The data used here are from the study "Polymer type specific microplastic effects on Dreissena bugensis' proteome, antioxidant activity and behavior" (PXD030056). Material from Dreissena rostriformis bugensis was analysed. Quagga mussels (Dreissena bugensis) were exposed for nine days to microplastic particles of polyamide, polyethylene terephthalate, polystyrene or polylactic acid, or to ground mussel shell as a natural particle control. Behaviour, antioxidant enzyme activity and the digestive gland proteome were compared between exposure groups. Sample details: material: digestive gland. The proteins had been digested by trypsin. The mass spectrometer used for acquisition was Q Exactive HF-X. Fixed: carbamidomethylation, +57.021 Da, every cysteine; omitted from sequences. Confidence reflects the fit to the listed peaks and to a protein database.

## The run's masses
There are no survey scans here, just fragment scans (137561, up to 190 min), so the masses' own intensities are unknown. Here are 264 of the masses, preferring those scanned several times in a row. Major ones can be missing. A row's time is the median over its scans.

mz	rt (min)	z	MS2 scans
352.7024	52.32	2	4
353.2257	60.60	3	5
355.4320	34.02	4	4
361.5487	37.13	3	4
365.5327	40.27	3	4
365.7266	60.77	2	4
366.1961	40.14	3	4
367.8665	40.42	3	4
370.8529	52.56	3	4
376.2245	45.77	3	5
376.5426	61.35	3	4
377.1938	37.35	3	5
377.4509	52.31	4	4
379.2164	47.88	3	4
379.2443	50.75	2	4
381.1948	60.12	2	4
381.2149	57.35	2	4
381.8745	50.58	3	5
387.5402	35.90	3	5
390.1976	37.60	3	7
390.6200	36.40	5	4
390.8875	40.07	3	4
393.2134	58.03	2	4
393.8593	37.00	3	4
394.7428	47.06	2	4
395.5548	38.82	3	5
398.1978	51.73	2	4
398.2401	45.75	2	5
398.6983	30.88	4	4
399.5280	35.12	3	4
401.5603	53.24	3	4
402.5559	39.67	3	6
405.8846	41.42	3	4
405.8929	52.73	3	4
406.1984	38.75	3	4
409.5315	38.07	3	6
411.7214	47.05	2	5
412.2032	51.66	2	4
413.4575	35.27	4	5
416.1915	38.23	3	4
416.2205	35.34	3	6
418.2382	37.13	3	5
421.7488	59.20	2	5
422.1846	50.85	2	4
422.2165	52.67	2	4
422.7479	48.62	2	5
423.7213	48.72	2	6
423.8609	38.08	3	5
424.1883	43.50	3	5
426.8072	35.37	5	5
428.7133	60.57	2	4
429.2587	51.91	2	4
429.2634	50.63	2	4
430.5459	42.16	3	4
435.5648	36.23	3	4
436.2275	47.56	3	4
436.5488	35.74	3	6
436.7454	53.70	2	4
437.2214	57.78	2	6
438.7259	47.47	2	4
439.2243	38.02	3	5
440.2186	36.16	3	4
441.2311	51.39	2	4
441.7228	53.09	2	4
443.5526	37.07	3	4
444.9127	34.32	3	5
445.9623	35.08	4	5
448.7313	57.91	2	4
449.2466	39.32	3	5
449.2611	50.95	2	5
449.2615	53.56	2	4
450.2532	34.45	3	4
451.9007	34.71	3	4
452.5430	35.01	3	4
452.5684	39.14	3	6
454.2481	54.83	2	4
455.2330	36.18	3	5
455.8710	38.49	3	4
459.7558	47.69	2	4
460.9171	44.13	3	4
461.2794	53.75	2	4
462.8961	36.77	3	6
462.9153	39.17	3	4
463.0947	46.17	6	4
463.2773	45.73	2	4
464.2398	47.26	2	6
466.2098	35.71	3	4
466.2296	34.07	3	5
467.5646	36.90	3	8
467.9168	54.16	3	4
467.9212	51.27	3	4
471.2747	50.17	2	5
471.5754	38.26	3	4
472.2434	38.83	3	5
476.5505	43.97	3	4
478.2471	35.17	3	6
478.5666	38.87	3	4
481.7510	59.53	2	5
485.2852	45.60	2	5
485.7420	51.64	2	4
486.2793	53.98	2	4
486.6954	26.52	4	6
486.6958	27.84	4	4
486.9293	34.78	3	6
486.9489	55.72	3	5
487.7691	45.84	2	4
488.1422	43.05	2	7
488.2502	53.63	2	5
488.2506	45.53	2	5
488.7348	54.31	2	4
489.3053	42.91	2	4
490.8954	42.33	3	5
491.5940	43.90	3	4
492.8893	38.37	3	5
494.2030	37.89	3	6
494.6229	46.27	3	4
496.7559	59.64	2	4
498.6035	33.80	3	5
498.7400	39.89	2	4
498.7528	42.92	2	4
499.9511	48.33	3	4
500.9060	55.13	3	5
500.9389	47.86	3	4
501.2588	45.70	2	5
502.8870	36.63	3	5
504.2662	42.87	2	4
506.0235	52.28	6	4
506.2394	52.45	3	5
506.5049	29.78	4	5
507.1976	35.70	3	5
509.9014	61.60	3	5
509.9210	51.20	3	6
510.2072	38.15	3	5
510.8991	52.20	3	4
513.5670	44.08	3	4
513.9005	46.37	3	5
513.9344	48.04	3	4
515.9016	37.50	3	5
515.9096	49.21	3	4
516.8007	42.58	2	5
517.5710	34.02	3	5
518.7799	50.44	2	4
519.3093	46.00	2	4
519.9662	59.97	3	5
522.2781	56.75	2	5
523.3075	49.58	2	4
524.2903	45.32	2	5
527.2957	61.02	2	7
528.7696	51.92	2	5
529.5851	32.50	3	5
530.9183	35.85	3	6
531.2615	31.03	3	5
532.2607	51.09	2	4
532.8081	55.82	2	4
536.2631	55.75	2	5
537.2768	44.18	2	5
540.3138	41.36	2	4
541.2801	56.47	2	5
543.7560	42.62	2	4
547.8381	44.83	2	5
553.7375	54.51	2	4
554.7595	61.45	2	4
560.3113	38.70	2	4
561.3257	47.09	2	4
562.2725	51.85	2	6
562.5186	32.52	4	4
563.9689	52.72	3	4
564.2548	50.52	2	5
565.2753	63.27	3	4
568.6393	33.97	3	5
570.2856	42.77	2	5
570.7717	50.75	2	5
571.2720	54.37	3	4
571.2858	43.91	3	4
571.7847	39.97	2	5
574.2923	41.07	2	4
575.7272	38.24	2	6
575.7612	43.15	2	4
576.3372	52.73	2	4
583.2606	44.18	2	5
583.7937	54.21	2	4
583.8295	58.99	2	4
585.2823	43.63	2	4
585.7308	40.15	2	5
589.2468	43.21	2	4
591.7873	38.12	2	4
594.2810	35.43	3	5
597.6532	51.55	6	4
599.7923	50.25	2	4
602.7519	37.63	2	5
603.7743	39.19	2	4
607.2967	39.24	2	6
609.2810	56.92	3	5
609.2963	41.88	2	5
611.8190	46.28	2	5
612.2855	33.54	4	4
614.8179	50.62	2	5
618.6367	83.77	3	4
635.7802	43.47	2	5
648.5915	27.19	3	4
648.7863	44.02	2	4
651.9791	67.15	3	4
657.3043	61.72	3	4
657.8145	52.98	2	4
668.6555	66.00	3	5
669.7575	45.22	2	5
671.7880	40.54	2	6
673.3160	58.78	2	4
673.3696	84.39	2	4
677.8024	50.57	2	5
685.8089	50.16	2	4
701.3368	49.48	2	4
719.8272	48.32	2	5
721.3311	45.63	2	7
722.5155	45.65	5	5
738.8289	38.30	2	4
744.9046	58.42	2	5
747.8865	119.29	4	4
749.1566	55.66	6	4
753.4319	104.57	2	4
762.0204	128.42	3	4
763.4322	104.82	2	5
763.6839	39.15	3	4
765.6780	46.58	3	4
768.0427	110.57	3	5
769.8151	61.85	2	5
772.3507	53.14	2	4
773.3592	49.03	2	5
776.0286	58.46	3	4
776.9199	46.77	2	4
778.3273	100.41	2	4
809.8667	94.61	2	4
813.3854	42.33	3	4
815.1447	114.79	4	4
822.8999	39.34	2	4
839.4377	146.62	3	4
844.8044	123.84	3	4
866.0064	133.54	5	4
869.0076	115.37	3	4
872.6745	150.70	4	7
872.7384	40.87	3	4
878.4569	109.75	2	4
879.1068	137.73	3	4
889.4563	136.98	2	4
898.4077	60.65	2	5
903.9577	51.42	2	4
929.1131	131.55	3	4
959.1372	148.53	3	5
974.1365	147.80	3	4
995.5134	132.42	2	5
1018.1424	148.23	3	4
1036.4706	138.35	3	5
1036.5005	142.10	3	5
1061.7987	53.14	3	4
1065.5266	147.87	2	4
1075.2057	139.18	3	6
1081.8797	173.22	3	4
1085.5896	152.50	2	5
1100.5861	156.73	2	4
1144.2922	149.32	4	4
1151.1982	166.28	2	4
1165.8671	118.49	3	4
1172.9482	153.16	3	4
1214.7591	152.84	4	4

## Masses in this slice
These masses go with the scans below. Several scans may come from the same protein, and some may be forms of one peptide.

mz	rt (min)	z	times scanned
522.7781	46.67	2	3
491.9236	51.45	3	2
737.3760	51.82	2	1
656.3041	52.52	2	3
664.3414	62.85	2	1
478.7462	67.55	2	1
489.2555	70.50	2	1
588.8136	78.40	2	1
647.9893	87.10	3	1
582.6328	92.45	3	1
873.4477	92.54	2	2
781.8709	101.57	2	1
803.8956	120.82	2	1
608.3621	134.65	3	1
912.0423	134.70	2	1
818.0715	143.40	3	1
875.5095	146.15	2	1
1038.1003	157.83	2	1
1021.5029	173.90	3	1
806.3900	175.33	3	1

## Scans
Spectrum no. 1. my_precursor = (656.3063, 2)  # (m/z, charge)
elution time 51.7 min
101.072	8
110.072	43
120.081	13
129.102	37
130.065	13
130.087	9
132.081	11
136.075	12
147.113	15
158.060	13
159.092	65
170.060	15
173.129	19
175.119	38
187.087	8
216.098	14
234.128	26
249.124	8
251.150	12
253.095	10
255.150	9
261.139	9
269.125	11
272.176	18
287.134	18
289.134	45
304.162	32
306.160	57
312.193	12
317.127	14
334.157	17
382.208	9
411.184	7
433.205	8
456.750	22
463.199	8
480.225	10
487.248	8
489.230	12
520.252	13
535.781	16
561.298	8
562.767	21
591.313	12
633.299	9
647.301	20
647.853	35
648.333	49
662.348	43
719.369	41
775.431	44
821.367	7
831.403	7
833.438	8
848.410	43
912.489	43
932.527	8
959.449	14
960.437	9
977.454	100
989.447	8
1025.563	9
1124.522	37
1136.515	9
Fragment assignments: 175.12 y1 | 304.16 y2 | 433.21 y3 | 561.30 y4 | 648.33 y5 | 719.37 y6 | 848.41 y7 | 977.45 y8 | 489.23 y8^2 | 1124.52 y9 | 562.77 y9^2 | 334.16 b2 | 463.20 b3 | 287.13 y2-NH3 | 959.45 y8-H2O | 480.23 y8-H2O^2 | 989.45 b8-H2O | 306.16 a2 | 120.08 immonium F | 159.09 immonium W
Leading candidate: WFEEASKEER with an M+1 precursor, high

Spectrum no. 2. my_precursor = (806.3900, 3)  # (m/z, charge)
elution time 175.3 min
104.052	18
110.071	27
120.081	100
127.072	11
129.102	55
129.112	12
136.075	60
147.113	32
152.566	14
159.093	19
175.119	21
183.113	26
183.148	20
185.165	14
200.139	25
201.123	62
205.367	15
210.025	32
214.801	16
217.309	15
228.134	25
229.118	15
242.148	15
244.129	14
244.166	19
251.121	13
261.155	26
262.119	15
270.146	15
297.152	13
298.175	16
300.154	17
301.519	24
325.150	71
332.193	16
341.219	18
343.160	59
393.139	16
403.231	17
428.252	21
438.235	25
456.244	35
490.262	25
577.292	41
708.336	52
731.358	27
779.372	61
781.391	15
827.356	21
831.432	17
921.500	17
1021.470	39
Fragment assignments: 147.11 y1 | 261.16 y2 | 332.19 y3 | 403.23 y4 | 490.26 y5 | 577.29 y6 | 708.34 y7 | 779.37 y8 | 1021.47 y10 | 229.12 b2 | 343.16 b3 | 456.24 b4 | 129.10 y1-H2O | 244.13 y2-NH3 | 325.15 b3-H2O | 438.24 b4-H2O | 201.12 a2 | 428.25 a4 | 200.14 internal NL-CO | 228.13 internal NL | 262.12 internal NF | 341.22 internal NLL | 393.14 internal YDN | 104.05 immonium M | 120.08 immonium F | 136.08 immonium Y
Leading candidate: EVNLLSSIYDNFNQAMSSAANK with an M+1 precursor, very high

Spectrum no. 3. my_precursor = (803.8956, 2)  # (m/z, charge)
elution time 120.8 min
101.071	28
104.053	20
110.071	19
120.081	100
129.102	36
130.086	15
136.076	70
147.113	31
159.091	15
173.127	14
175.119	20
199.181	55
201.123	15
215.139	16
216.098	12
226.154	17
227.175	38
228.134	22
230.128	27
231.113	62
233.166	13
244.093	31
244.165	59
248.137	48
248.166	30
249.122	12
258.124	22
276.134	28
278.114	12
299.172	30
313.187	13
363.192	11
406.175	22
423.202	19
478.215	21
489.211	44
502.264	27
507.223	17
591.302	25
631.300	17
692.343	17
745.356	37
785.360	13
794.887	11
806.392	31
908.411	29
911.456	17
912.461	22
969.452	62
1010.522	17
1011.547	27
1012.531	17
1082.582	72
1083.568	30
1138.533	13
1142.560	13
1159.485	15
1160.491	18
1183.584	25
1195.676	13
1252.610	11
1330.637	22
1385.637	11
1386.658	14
Fragment assignments: 147.11 y1 | 363.19 y3 | 478.22 y4 | 591.30 y5 | 692.34 y6 | 806.39 y7 | 969.45 y8 | 1183.58 y10 | 1330.64 y11 | 276.13 b2 | 423.20 b3 | 129.10 y1-H2O | 130.09 y1-NH3 | 258.12 b2-H2O | 406.18 b3-NH3 | 507.22 b4-NH3 | 101.07 a1 | 248.14 a2 | 794.89 precursor-NH3^2 | 120.08 immonium F | 136.08 immonium Y
Leading candidate: QFFTLYNTLDDTK with an M+1 precursor, very high

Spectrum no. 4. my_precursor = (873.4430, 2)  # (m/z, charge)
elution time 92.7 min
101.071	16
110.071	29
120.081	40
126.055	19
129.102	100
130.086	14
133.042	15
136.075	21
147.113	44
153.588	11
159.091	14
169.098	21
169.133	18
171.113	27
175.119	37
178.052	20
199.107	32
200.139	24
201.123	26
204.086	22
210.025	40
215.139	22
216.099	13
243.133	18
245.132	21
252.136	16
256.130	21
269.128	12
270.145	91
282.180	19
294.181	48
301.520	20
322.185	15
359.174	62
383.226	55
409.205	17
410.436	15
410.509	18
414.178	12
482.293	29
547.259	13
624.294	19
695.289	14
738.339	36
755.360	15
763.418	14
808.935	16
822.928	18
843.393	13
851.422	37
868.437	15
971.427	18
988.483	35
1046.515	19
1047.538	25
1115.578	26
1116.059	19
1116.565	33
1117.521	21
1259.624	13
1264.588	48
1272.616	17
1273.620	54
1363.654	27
Fragment assignments: 147.11 y1 | 294.18 y2 | 409.21 y3 | 624.29 y5 | 738.34 y6 | 851.42 y7 | 988.48 y8 | 1117.52 y9 | 1264.59 y10 | 1363.65 y11 | 822.93 y14^2 | 199.11 b2 | 270.15 b3 | 383.23 b4 | 482.29 b5 | 129.10 y1-H2O | 130.09 y1-NH3 | 252.14 b3-H2O | 171.11 a2 | 169.10 internal PA | 216.10 internal NT | 282.18 internal PAL | 414.18 internal FEH | 110.07 immonium H | 120.08 immonium F
Leading candidate: TPALVFEHINNTDFK, very high

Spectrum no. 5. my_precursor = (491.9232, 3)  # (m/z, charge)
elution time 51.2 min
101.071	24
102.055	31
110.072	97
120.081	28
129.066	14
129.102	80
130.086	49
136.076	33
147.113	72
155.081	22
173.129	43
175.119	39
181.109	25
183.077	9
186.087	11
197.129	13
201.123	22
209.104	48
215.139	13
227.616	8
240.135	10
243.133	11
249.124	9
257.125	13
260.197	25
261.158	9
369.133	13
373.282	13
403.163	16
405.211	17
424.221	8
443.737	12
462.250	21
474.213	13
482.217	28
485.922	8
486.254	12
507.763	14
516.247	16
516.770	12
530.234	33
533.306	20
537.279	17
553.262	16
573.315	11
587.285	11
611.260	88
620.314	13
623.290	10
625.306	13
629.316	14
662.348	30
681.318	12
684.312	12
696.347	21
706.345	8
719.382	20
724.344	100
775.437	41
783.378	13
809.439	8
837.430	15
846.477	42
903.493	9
Fragment assignments: 175.12 y1 | 405.21 y3 | 533.31 y4 | 662.35 y5 | 775.44 y6 | 903.49 y7 | 516.77 y8^2 | 573.32 y9^2 | 443.74 y7-NH3^2 | 507.76 y8-H2O^2 | 629.32 y10-NH3^2 | 183.08 b2-NH3 | 424.22 b4-H2O | 553.26 b5-H2O | 681.32 b6-H2O | 101.07 a1 | 485.92 precursor-H2O^3 | 486.25 precursor-NH3^3 | 102.06 immonium E
Leading candidate: QAEIEQIEKTER, very high

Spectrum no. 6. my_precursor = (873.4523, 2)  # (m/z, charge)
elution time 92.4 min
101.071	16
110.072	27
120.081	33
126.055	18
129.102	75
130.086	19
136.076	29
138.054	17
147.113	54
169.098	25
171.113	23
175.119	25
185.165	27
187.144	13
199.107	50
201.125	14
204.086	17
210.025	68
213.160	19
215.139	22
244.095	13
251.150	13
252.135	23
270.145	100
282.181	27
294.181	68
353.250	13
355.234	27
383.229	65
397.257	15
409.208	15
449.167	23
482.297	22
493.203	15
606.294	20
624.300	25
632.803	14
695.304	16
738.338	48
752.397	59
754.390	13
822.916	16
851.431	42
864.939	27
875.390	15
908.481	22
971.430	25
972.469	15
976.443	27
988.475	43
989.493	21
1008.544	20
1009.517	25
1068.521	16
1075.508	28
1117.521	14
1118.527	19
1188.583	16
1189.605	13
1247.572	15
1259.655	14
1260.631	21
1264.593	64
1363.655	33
The same precursor as scan 4 and at about the same time. The peaks in common include scan 4's y5, y6, y7, y8, y9, y10, y11 and y14^2.
Fragment assignments: 147.11 y1 | 294.18 y2 | 409.21 y3 | 624.30 y5 | 738.34 y6 | 851.43 y7 | 988.48 y8 | 1117.52 y9 | 1264.59 y10 | 632.80 y10^2 | 1363.66 y11 | 822.92 y14^2 | 199.11 b2 | 270.15 b3 | 383.23 b4 | 482.30 b5 | 1008.54 b9 | 129.10 y1-H2O | 130.09 y1-NH3 | 606.29 y5-H2O | 1247.57 y10-NH3 | 252.14 b3-H2O | 171.11 a2 | 355.23 a4 | 864.94 precursor-NH3^2 | 169.10 internal PA | 185.17 internal LV-CO | 213.16 internal LV | 251.15 internal HI | 282.18 internal PAL | 110.07 immonium H | 120.08 immonium F | 1118.53 y9 13C
Leading candidate: TPALVFEHINNTDFK, high

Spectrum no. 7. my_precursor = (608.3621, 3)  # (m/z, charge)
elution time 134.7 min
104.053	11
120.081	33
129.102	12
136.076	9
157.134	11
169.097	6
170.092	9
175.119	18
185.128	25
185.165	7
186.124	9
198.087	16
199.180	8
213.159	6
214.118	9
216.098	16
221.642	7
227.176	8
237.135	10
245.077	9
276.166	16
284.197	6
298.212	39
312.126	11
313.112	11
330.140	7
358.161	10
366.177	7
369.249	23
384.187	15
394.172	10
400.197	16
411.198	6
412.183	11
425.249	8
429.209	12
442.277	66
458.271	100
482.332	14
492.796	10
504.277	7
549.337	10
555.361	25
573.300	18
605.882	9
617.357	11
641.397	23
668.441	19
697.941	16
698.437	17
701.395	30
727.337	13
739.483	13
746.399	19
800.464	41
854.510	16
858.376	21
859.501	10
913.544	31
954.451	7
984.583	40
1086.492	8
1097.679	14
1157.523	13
Fragment assignments: 175.12 y1 | 458.27 y4 | 573.30 y5 | 701.40 y6 | 800.46 y7 | 913.54 y8 | 984.58 y9 | 492.80 y9^2 | 549.34 y10^2 | 605.88 y11^2 | 641.40 y12^2 | 697.94 y13^2 | 216.10 b3 | 330.14 b4 | 429.21 b5 | 198.09 b3-H2O | 312.13 b4-H2O | 313.11 b4-NH3 | 411.20 b5-H2O | 412.18 b5-NH3 | 157.13 internal IA-CO | 185.13 internal IA | 185.17 internal VI-CO | 186.12 internal NV-CO | 199.18 internal LL-CO | 213.16 internal VI | 214.12 internal NV | 227.18 internal LL | 284.20 internal VIA | 298.21 internal IAL | 369.25 internal ALLA | 698.44 y13^2 13C
Leading candidate: GGTNVIALLAIVKDPVSR, very high

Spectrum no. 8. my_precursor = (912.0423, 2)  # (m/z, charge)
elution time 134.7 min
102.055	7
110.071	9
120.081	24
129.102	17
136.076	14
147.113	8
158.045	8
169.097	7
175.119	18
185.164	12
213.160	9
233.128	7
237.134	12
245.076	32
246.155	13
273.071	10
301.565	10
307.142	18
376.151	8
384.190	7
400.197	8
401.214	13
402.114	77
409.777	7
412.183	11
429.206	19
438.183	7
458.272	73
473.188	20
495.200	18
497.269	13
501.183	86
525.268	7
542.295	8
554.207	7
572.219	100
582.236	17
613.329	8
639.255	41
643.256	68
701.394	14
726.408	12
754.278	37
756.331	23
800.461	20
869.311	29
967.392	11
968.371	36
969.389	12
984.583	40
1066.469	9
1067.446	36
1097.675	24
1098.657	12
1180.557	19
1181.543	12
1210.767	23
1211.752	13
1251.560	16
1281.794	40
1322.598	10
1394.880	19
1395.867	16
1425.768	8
Same neutral mass as scan 7, in a different charge state and at about the same time. Recurring here: scan 7's b5, y1, y4, y6, y7 and y9.
Fragment assignments: 175.12 y1 | 458.27 y4 | 701.39 y6 | 800.46 y7 | 984.58 y9 | 1097.68 y10 | 1210.77 y11 | 1281.79 y12 | 1394.88 y13 | 429.21 b5 | 542.30 b6 | 613.33 b7 | 726.41 b8 | 412.18 b5-NH3 | 525.27 b6-NH3 | 401.21 a5
Leading candidate: GGTNVIALLAIVKDPVSR, very high

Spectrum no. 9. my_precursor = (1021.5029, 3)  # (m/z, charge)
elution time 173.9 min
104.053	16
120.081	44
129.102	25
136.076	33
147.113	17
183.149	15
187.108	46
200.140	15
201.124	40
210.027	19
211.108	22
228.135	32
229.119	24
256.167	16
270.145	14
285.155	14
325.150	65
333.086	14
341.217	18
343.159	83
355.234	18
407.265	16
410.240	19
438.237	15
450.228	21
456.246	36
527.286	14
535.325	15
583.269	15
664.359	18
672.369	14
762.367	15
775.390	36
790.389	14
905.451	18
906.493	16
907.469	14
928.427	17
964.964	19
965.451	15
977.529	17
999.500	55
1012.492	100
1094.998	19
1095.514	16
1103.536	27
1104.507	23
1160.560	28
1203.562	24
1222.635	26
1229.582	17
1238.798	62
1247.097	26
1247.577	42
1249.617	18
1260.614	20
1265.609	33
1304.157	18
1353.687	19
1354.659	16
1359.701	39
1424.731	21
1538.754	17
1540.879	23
Fragment assignments: 147.11 y1 | 407.27 y3 | 535.33 y4 | 664.36 y5 | 906.49 y7 | 977.53 y8 | 1222.64 y11 | 1353.69 y12 | 1424.73 y13 | 1103.54 y19^2 | 1203.56 y21^2 | 1247.10 y22^2 | 229.12 b2 | 343.16 b3 | 456.25 b4 | 129.10 y1-H2O | 1095.00 y19-NH3^2 | 211.11 b2-H2O | 325.15 b3-H2O | 438.24 b4-H2O | 201.12 a2 | 341.22 internal NLL | 104.05 immonium M | 120.08 immonium F | 136.08 immonium Y
Leading candidate: EVNLLSSIYDNFNQAMSSAANKEQFLK with an M+1 precursor, very low / EVNLLSSIYDN(+0.98)FNQAMSSAANKEQFLK, very low / EVNLLSSIYDNFN(+0.98)QAMSSAANKEQFLK, very low / EVNLLSSIYDNFNQ(+0.98)AMSSAANKEQFLK, very low
Deamidation and a 13C precursor both add about 1 Da.

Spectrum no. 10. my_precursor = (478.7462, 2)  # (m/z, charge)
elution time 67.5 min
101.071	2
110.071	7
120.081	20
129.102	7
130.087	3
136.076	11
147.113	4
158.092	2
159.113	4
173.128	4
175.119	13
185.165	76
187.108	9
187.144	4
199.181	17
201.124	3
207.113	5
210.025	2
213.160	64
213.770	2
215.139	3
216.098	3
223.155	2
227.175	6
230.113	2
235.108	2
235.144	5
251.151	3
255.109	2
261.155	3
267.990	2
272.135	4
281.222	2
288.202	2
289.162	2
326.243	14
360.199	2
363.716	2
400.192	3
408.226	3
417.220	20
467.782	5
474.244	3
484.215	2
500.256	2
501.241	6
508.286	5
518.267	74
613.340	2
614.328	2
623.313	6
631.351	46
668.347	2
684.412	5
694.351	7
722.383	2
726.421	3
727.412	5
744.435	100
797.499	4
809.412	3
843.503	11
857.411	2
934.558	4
Fragment assignments: 147.11 y1 | 261.16 y2 | 408.23 y3 | 623.31 y5 | 722.38 y6 | 809.41 y7 | 235.11 b2 | 129.10 y1-H2O | 130.09 y1-NH3 | 207.11 a2 | 101.07 immonium Q | 120.08 immonium F
Leading candidate: FSVSQFNK, high

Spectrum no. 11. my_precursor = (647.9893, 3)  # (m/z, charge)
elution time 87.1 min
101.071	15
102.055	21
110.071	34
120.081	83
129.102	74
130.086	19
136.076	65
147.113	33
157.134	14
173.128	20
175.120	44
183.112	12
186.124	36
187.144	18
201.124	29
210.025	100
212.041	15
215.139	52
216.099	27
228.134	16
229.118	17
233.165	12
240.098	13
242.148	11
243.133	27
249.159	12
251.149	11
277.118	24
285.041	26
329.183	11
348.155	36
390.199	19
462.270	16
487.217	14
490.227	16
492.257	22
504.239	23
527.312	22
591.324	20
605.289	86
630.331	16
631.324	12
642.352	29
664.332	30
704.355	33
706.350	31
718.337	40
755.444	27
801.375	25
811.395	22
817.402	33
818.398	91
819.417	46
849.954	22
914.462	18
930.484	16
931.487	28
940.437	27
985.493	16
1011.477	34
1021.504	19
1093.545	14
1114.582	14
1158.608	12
Fragment assignments: 147.11 y1 | 390.20 y3 | 504.24 y4 | 605.29 y5 | 704.36 y6 | 818.40 y7 | 931.49 y8 | 186.12 b2 | 664.33 b6 | 811.40 b7 | 940.44 b8 | 1011.48 b9 | 129.10 y1-H2O | 130.09 y1-NH3 | 487.22 y4-NH3 | 801.38 y7-NH3 | 914.46 y8-NH3 | 985.49 y9-NH3 | 348.16 internal FEA | 102.06 immonium E | 120.08 immonium F | 136.08 immonium Y
Leading candidate: GKYSEVFEAINVTNNEK, very high

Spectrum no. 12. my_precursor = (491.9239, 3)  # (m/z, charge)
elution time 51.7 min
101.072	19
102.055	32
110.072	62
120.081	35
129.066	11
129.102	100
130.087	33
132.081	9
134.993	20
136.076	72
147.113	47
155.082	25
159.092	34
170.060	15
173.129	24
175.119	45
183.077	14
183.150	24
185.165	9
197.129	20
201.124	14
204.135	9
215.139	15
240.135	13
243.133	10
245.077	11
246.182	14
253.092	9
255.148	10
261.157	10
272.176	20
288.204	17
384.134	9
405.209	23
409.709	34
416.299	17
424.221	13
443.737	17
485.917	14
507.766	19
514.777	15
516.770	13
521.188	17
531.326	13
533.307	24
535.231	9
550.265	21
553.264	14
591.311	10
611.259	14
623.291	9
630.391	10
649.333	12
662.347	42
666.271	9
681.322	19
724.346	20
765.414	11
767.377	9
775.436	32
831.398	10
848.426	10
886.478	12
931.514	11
Same precursor as scan 5. Recurring here: scan 5's y1, y3, y4, y5, y6 and y8^2.
Fragment assignments: 175.12 y1 | 405.21 y3 | 533.31 y4 | 662.35 y5 | 775.44 y6 | 516.77 y8^2 | 443.74 y7-NH3^2 | 507.77 y8-H2O^2 | 183.08 b2-NH3 | 424.22 b4-H2O | 553.26 b5-H2O | 681.32 b6-H2O | 101.07 a1 | 485.92 precursor-H2O^3 | 102.06 immonium E
Leading candidate: QAEIEQIEKTER, very high

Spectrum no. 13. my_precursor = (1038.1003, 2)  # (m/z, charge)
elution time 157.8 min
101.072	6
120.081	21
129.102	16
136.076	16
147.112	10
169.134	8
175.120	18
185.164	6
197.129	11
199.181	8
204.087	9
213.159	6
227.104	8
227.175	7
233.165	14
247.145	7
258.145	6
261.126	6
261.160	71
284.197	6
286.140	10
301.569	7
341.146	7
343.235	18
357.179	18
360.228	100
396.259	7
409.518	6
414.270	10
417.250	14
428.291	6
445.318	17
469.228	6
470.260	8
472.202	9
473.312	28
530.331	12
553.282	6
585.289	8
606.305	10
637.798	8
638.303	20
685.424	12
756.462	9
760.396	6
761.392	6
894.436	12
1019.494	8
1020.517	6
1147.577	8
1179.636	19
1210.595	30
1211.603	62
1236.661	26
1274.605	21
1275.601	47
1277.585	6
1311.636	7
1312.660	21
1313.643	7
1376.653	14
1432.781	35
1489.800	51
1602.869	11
Fragment assignments: 147.11 y1 | 343.24 y3 | 414.27 y4 | 685.42 y7 | 756.46 y8 | 1179.64 y11 | 1236.66 y12 | 1432.78 y14 | 1489.80 y15 | 1602.87 y16 | 261.16 b2 | 360.23 b3 | 473.31 b4 | 129.10 y1-H2O | 396.26 y4-H2O | 233.17 a2 | 445.32 a4 | 169.13 internal PV-CO | 185.16 internal VI-CO | 197.13 internal PV | 199.18 internal II-CO | 213.16 internal VI | 227.18 internal II | 247.15 internal FV | 284.20 internal IIG | 120.08 immonium F | 136.08 immonium Y
Leading candidate: LFVIIGPVGPYYATGLAPVK, very high

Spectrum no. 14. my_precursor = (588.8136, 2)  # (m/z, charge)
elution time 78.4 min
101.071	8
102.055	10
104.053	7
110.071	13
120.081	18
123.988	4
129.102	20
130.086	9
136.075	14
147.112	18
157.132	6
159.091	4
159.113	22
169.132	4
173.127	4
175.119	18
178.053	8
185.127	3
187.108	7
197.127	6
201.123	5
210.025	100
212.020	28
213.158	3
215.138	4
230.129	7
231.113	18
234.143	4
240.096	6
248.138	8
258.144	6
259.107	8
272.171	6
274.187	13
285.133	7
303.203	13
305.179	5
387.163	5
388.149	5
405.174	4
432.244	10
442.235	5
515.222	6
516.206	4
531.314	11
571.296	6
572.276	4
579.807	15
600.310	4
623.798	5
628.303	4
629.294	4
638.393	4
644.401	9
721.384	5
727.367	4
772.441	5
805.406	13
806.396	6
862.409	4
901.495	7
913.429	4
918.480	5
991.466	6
Fragment assignments: 147.11 y1 | 303.20 y3 | 432.24 y4 | 531.31 y5 | 644.40 y6 | 772.44 y7 | 901.50 y8 | 405.17 b3 | 129.10 y1-H2O | 130.09 y1-NH3 | 259.11 b2-NH3 | 387.16 b3-H2O | 388.15 b3-NH3 | 515.22 b4-H2O | 516.21 b4-NH3 | 628.30 b5-H2O | 629.29 b5-NH3 | 727.37 b6-H2O | 913.43 b8-H2O | 101.07 a1 | 248.14 a2 | 579.81 precursor-H2O^2 | 102.06 immonium E | 120.08 immonium F
Leading candidate: QFEQIVEGVK, very high

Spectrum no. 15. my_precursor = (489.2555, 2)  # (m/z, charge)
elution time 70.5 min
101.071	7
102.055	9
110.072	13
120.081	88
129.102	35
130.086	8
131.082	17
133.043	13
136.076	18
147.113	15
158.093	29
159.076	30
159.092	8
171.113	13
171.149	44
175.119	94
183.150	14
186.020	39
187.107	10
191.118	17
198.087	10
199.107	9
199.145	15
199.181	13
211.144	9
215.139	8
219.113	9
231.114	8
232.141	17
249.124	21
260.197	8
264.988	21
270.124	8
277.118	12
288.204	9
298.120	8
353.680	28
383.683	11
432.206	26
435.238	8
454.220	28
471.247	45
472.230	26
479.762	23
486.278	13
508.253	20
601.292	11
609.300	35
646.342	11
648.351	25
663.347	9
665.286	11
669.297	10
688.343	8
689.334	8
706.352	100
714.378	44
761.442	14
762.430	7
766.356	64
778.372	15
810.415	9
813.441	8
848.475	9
Fragment assignments: 175.12 y1 | 232.14 y2 | 508.25 y4 | 609.30 y5 | 706.35 y6 | 353.68 y6^2 | 159.08 b2 | 158.09 y1-NH3 | 688.34 y6-H2O | 131.08 a2 | 102.06 immonium E | 120.08 immonium F
Leading candidate: SALPTFEGR, high

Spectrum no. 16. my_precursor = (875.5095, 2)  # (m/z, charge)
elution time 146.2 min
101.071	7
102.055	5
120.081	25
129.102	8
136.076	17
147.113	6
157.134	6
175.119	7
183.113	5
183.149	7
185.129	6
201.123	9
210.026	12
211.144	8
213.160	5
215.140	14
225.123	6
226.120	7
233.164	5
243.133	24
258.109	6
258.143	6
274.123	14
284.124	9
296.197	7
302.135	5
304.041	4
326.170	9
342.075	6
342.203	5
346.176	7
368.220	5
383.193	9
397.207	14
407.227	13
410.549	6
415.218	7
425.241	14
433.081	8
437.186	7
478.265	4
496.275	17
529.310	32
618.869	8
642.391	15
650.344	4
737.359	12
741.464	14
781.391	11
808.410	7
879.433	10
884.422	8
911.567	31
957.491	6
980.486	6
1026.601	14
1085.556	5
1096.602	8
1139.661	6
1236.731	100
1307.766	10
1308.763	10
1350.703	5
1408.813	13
Fragment assignments: 175.12 y1 | 529.31 y5 | 642.39 y6 | 741.46 y7 | 911.57 y9 | 1026.60 y10 | 1236.73 y12 | 618.87 y12^2 | 1307.77 y13 | 1408.81 y14 | 243.13 b2 | 342.20 b3 | 225.12 b2-H2O | 425.24 b4-H2O | 496.28 b5-H2O | 102.06 a1 | 215.14 a2 | 183.11 internal VT-H2O | 183.15 internal PL-CO | 201.12 internal VT | 211.14 internal PL | 213.16 internal LV | 258.14 internal GVT | 326.17 internal PLD | 383.19 internal PLDG | 397.21 internal APLD | 1308.76 y13 13C
Leading candidate: ELVTAPLDGLVLPGVTR, very high

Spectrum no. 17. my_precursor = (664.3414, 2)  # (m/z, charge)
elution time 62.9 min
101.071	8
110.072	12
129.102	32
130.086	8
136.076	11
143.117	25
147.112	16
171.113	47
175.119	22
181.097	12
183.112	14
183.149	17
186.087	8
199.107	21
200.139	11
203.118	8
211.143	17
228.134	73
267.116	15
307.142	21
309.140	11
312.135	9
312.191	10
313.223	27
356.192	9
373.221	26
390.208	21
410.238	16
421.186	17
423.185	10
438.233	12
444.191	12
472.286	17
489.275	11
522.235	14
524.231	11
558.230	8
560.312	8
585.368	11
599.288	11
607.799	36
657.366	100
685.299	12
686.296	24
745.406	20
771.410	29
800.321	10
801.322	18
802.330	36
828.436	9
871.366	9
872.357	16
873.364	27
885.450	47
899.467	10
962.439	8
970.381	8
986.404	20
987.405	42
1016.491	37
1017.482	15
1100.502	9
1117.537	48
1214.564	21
Fragment assignments: 175.12 y1 | 390.21 y3 | 489.28 y4 | 560.31 y5 | 657.37 y6 | 771.41 y7 | 885.45 y8 | 1016.49 y9 | 1117.54 y10 | 607.80 y11^2 | 211.14 b2 | 312.19 b3 | 1100.50 y10-NH3 | 599.29 y11-NH3^2 | 183.15 a2 | 444.19 internal PTMN | 558.23 internal PTMNN
Leading candidate: IPTMNNPAVTNR, very high

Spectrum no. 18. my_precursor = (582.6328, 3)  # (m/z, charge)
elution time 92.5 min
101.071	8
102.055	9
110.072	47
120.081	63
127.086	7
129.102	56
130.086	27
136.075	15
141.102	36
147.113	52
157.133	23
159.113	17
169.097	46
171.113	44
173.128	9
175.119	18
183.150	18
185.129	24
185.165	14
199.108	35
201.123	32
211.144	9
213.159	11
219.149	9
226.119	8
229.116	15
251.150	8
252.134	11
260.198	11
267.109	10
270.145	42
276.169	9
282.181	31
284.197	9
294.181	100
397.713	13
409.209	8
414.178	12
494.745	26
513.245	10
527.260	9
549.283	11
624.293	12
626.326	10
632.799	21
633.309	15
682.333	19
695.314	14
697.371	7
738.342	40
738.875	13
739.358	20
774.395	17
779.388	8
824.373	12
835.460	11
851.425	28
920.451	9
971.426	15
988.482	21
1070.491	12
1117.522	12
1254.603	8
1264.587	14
The same neutral mass as scan 4, at another charge and at about the same time. Shared peaks include scan 4's y2, y3, y5, y6, y7, y8, y9 and y10.
Fragment assignments: 147.11 y1 | 294.18 y2 | 409.21 y3 | 624.29 y5 | 738.34 y6 | 851.43 y7 | 988.48 y8 | 494.75 y8^2 | 1117.52 y9 | 1264.59 y10 | 632.80 y10^2 | 682.33 y11^2 | 738.88 y12^2 | 774.40 y13^2 | 199.11 b2 | 270.15 b3 | 129.10 y1-H2O | 130.09 y1-NH3 | 276.17 y2-H2O | 252.13 b3-H2O | 171.11 a2 | 141.10 internal PA-CO | 157.13 internal AL-CO | 169.10 internal PA | 185.13 internal AL | 185.17 internal LV-CO | 213.16 internal LV | 251.15 internal HI | 267.11 internal EH | 282.18 internal PAL | 284.20 internal ALV | 414.18 internal FEH | 513.25 internal VFEH | 527.26 internal FEHI | 102.06 immonium E | 110.07 immonium H | 120.08 immonium F
Leading candidate: TPALVFEHINNTDFK, very high

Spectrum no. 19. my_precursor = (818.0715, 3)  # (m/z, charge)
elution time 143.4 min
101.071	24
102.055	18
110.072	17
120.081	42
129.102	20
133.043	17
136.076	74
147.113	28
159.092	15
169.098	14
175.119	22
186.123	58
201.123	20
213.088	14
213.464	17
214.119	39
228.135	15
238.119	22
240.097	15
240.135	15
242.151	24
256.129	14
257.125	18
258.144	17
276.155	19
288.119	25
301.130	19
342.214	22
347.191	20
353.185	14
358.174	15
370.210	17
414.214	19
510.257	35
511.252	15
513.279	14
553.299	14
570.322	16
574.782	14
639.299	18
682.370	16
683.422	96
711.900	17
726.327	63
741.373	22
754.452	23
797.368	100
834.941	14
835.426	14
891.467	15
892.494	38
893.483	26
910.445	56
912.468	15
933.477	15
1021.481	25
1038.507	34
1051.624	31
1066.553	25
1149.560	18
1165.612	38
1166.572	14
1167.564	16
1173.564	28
Fragment assignments: 147.11 y1 | 276.16 y2 | 347.19 y3 | 510.26 y4 | 639.30 y5 | 726.33 y6 | 797.37 y7 | 910.45 y8 | 1038.51 y9 | 1166.57 y10 | 214.12 b2 | 358.17 b4 | 570.32 b6 | 1173.56 b12 | 129.10 y1-H2O | 258.14 y2-H2O | 1021.48 y9-NH3 | 511.25 y9-NH3^2 | 1149.56 y10-NH3 | 574.78 y10-H2O^2 | 553.30 b6-NH3 | 741.37 b8-NH3 | 186.12 a2 | 201.12 internal SI | 242.15 internal IQ | 257.13 internal QQ | 288.12 internal SAE | 370.21 internal IQQ | 101.07 immonium Q | 102.06 immonium E | 136.08 immonium Y
Leading candidate: NVGSIVGMQSAEIQQIASEYAEK, very high

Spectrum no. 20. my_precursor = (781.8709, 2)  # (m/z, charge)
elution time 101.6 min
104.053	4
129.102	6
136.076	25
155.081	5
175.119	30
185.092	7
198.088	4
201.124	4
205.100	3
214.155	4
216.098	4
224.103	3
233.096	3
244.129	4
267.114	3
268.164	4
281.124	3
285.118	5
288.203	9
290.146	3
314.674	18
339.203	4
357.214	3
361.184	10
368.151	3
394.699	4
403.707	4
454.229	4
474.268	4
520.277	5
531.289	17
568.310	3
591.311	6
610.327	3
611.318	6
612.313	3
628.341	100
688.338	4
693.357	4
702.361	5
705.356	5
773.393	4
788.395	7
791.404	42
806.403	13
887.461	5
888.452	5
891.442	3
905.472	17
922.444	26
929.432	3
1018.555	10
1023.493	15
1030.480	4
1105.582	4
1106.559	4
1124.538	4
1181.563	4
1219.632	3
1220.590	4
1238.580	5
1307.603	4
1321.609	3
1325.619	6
Fragment assignments: 175.12 y1 | 288.20 y2 | 929.43 y7 | 1030.48 y8 | 1321.61 y10 | 214.16 a2 | 136.08 immonium Y
Leading candidate: QLYQTFTDYDIR, low
Another precursor seems to contribute: KDLYANTVLSGGTTM(+15.99)FPGIADR (3+, m/z 781.73): 244.13 b2 | 290.15 y2 | 357.21 b3 | 361.18 y3 | 474.27 y4 | 520.28 b4 | 531.29 y5 | 591.31 b5 | 628.34 y6 | 705.36 b6 | 806.40 b7 | 905.47 b8 | 922.44 y8 | 1018.56 b9 | 1023.49 y9 | 1105.58 b10 | 1124.54 y10 | 1181.56 y11 | 1219.63 b12 | 1238.58 y12 | 1325.62 y13

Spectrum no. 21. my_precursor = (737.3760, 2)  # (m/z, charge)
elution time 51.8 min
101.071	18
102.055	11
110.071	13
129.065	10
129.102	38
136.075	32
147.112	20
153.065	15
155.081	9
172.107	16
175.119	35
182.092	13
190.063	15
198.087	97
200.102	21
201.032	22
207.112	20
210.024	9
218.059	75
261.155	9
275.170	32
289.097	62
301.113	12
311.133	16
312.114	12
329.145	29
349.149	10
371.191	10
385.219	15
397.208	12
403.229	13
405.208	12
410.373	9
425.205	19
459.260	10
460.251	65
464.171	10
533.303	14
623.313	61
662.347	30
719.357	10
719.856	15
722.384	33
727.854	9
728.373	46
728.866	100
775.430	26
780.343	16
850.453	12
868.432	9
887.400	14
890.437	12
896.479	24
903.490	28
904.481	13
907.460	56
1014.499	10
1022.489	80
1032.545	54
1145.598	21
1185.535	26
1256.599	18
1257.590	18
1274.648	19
The same neutral mass as scan 5, at another charge. Shared peaks include scan 5's y1, y3, y4, y5, y6 and y7.
Fragment assignments: 175.12 y1 | 405.21 y3 | 533.30 y4 | 662.35 y5 | 775.43 y6 | 903.49 y7 | 1274.65 y10 | 200.10 b2 | 329.15 b3 | 182.09 b2-H2O | 311.13 b3-H2O | 312.11 b3-NH3 | 425.21 b4-NH3 | 101.07 a1 | 172.11 a2 | 728.37 precursor-H2O^2 | 728.87 precursor-NH3^2 | 371.19 internal IEQ | 102.06 immonium E
Leading candidate: QAEIEQIEKTER, high

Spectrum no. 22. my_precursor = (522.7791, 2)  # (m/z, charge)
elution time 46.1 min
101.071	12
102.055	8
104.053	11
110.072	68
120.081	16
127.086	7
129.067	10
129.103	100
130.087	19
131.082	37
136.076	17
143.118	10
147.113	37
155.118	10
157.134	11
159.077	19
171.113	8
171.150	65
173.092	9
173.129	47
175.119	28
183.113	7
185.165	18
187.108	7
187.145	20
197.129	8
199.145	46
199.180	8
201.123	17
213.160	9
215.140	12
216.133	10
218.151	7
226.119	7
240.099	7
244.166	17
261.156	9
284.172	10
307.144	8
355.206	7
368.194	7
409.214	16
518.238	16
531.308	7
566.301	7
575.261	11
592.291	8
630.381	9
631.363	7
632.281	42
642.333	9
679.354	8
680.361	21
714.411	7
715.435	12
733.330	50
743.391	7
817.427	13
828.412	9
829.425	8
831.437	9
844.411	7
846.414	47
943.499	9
Fragment assignments: 147.11 y1 | 261.16 y3 | 518.24 y5 | 575.26 y6 | 632.28 y7 | 733.33 y8 | 846.41 y9 | 199.15 b2 | 129.10 y1-H2O | 130.09 y1-NH3 | 187.11 y2-NH3 | 828.41 y9-H2O | 171.15 a2
Leading candidate: VVLTGGPCGGK, very high

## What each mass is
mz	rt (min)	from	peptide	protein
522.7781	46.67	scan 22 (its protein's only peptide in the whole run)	VVLTGGPCGGK	NadR/Ttd14 AAA domain-containing protein (A0A9D4MXU3) (rests on one peptide)
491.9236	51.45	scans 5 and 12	QAEIEQIEKTER	Coiled-coil domain-containing protein 93 (A0A9D4C8I1)
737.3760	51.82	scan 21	QAEIEQIEKTER	Coiled-coil domain-containing protein 93 (A0A9D4C8I1)
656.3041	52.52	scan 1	WFEEASKEER with an M+1 precursor	Ferritin (A0A9D4IZ26)
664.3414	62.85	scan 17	IPTMNNPAVTNR	Branched-chain-amino-acid aminotransferase (A0A9D4HBI6)
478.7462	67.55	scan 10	FSVSQFNK	Coiled-coil domain-containing protein 93 (A0A9D4C8I1)
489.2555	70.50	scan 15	SALPTFEGR	Branched-chain-amino-acid aminotransferase (A0A9D4HBI6)
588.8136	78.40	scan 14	QFEQIVEGVK	Coiled-coil domain-containing protein 93 (A0A9D4C8I1)
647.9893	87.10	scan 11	GKYSEVFEAINVTNNEK	non-specific serine/threonine protein kinase (A0A9D4EDE0)
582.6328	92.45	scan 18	TPALVFEHINNTDFK	non-specific serine/threonine protein kinase (A0A9D4EDE0)
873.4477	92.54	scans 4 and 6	TPALVFEHINNTDFK	non-specific serine/threonine protein kinase (A0A9D4EDE0)
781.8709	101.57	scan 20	QLYQTFTDYDIR (uncertain)	non-specific serine/threonine protein kinase (A0A9D4EDE0), if the peptide is right
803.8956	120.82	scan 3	QFFTLYNTLDDTK with an M+1 precursor	Coiled-coil domain-containing protein 93 (A0A9D4C8I1)
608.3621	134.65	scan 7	GGTNVIALLAIVKDPVSR	non-specific serine/threonine protein kinase (A0A9D4EDE0)
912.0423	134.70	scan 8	GGTNVIALLAIVKDPVSR	non-specific serine/threonine protein kinase (A0A9D4EDE0)
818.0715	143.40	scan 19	NVGSIVGMQSAEIQQIASEYAEK	Coiled-coil domain-containing protein 93 (A0A9D4C8I1)
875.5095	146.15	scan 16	ELVTAPLDGLVLPGVTR	Branched-chain-amino-acid aminotransferase (A0A9D4HBI6)
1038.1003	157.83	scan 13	LFVIIGPVGPYYATGLAPVK	Branched-chain-amino-acid aminotransferase (A0A9D4HBI6)
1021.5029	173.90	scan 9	EVNLLSSIYDNFNQAMSSAANKEQFLK with an M+1 precursor (uncertain)	Coiled-coil domain-containing protein 93 (A0A9D4C8I1)
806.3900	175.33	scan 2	EVNLLSSIYDNFNQAMSSAANK with an M+1 precursor	Coiled-coil domain-containing protein 93 (A0A9D4C8I1)

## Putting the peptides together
- Scans 2, 3, 5, 9, 10, 12, 14, 19 and 21: 7 peptides of Coiled-coil domain-containing protein 93 (DPMN_062240, A0A9D4C8I1, Dreissena polymorpha). These scans cover residues 158-165, 290-324, 519-531 and 537-573 of its 630 residues.
- Scans 4, 6, 7, 8, 11 and 18: 3 peptides of non-specific serine/threonine protein kinase (DPMN_178067, A0A9D4EDE0, Dreissena polymorpha). These scans cover residues 14-30 and 56-88 of its 207 residues. Scan 20 may belong here too.
- Scans 13, 15, 16 and 17: 4 peptides of Branched-chain-amino-acid aminotransferase (DPMN_103642, A0A9D4HBI6, Dreissena polymorpha). These scans cover residues 135-143, 194-213, 285-301 and 362-373 of its 395 residues.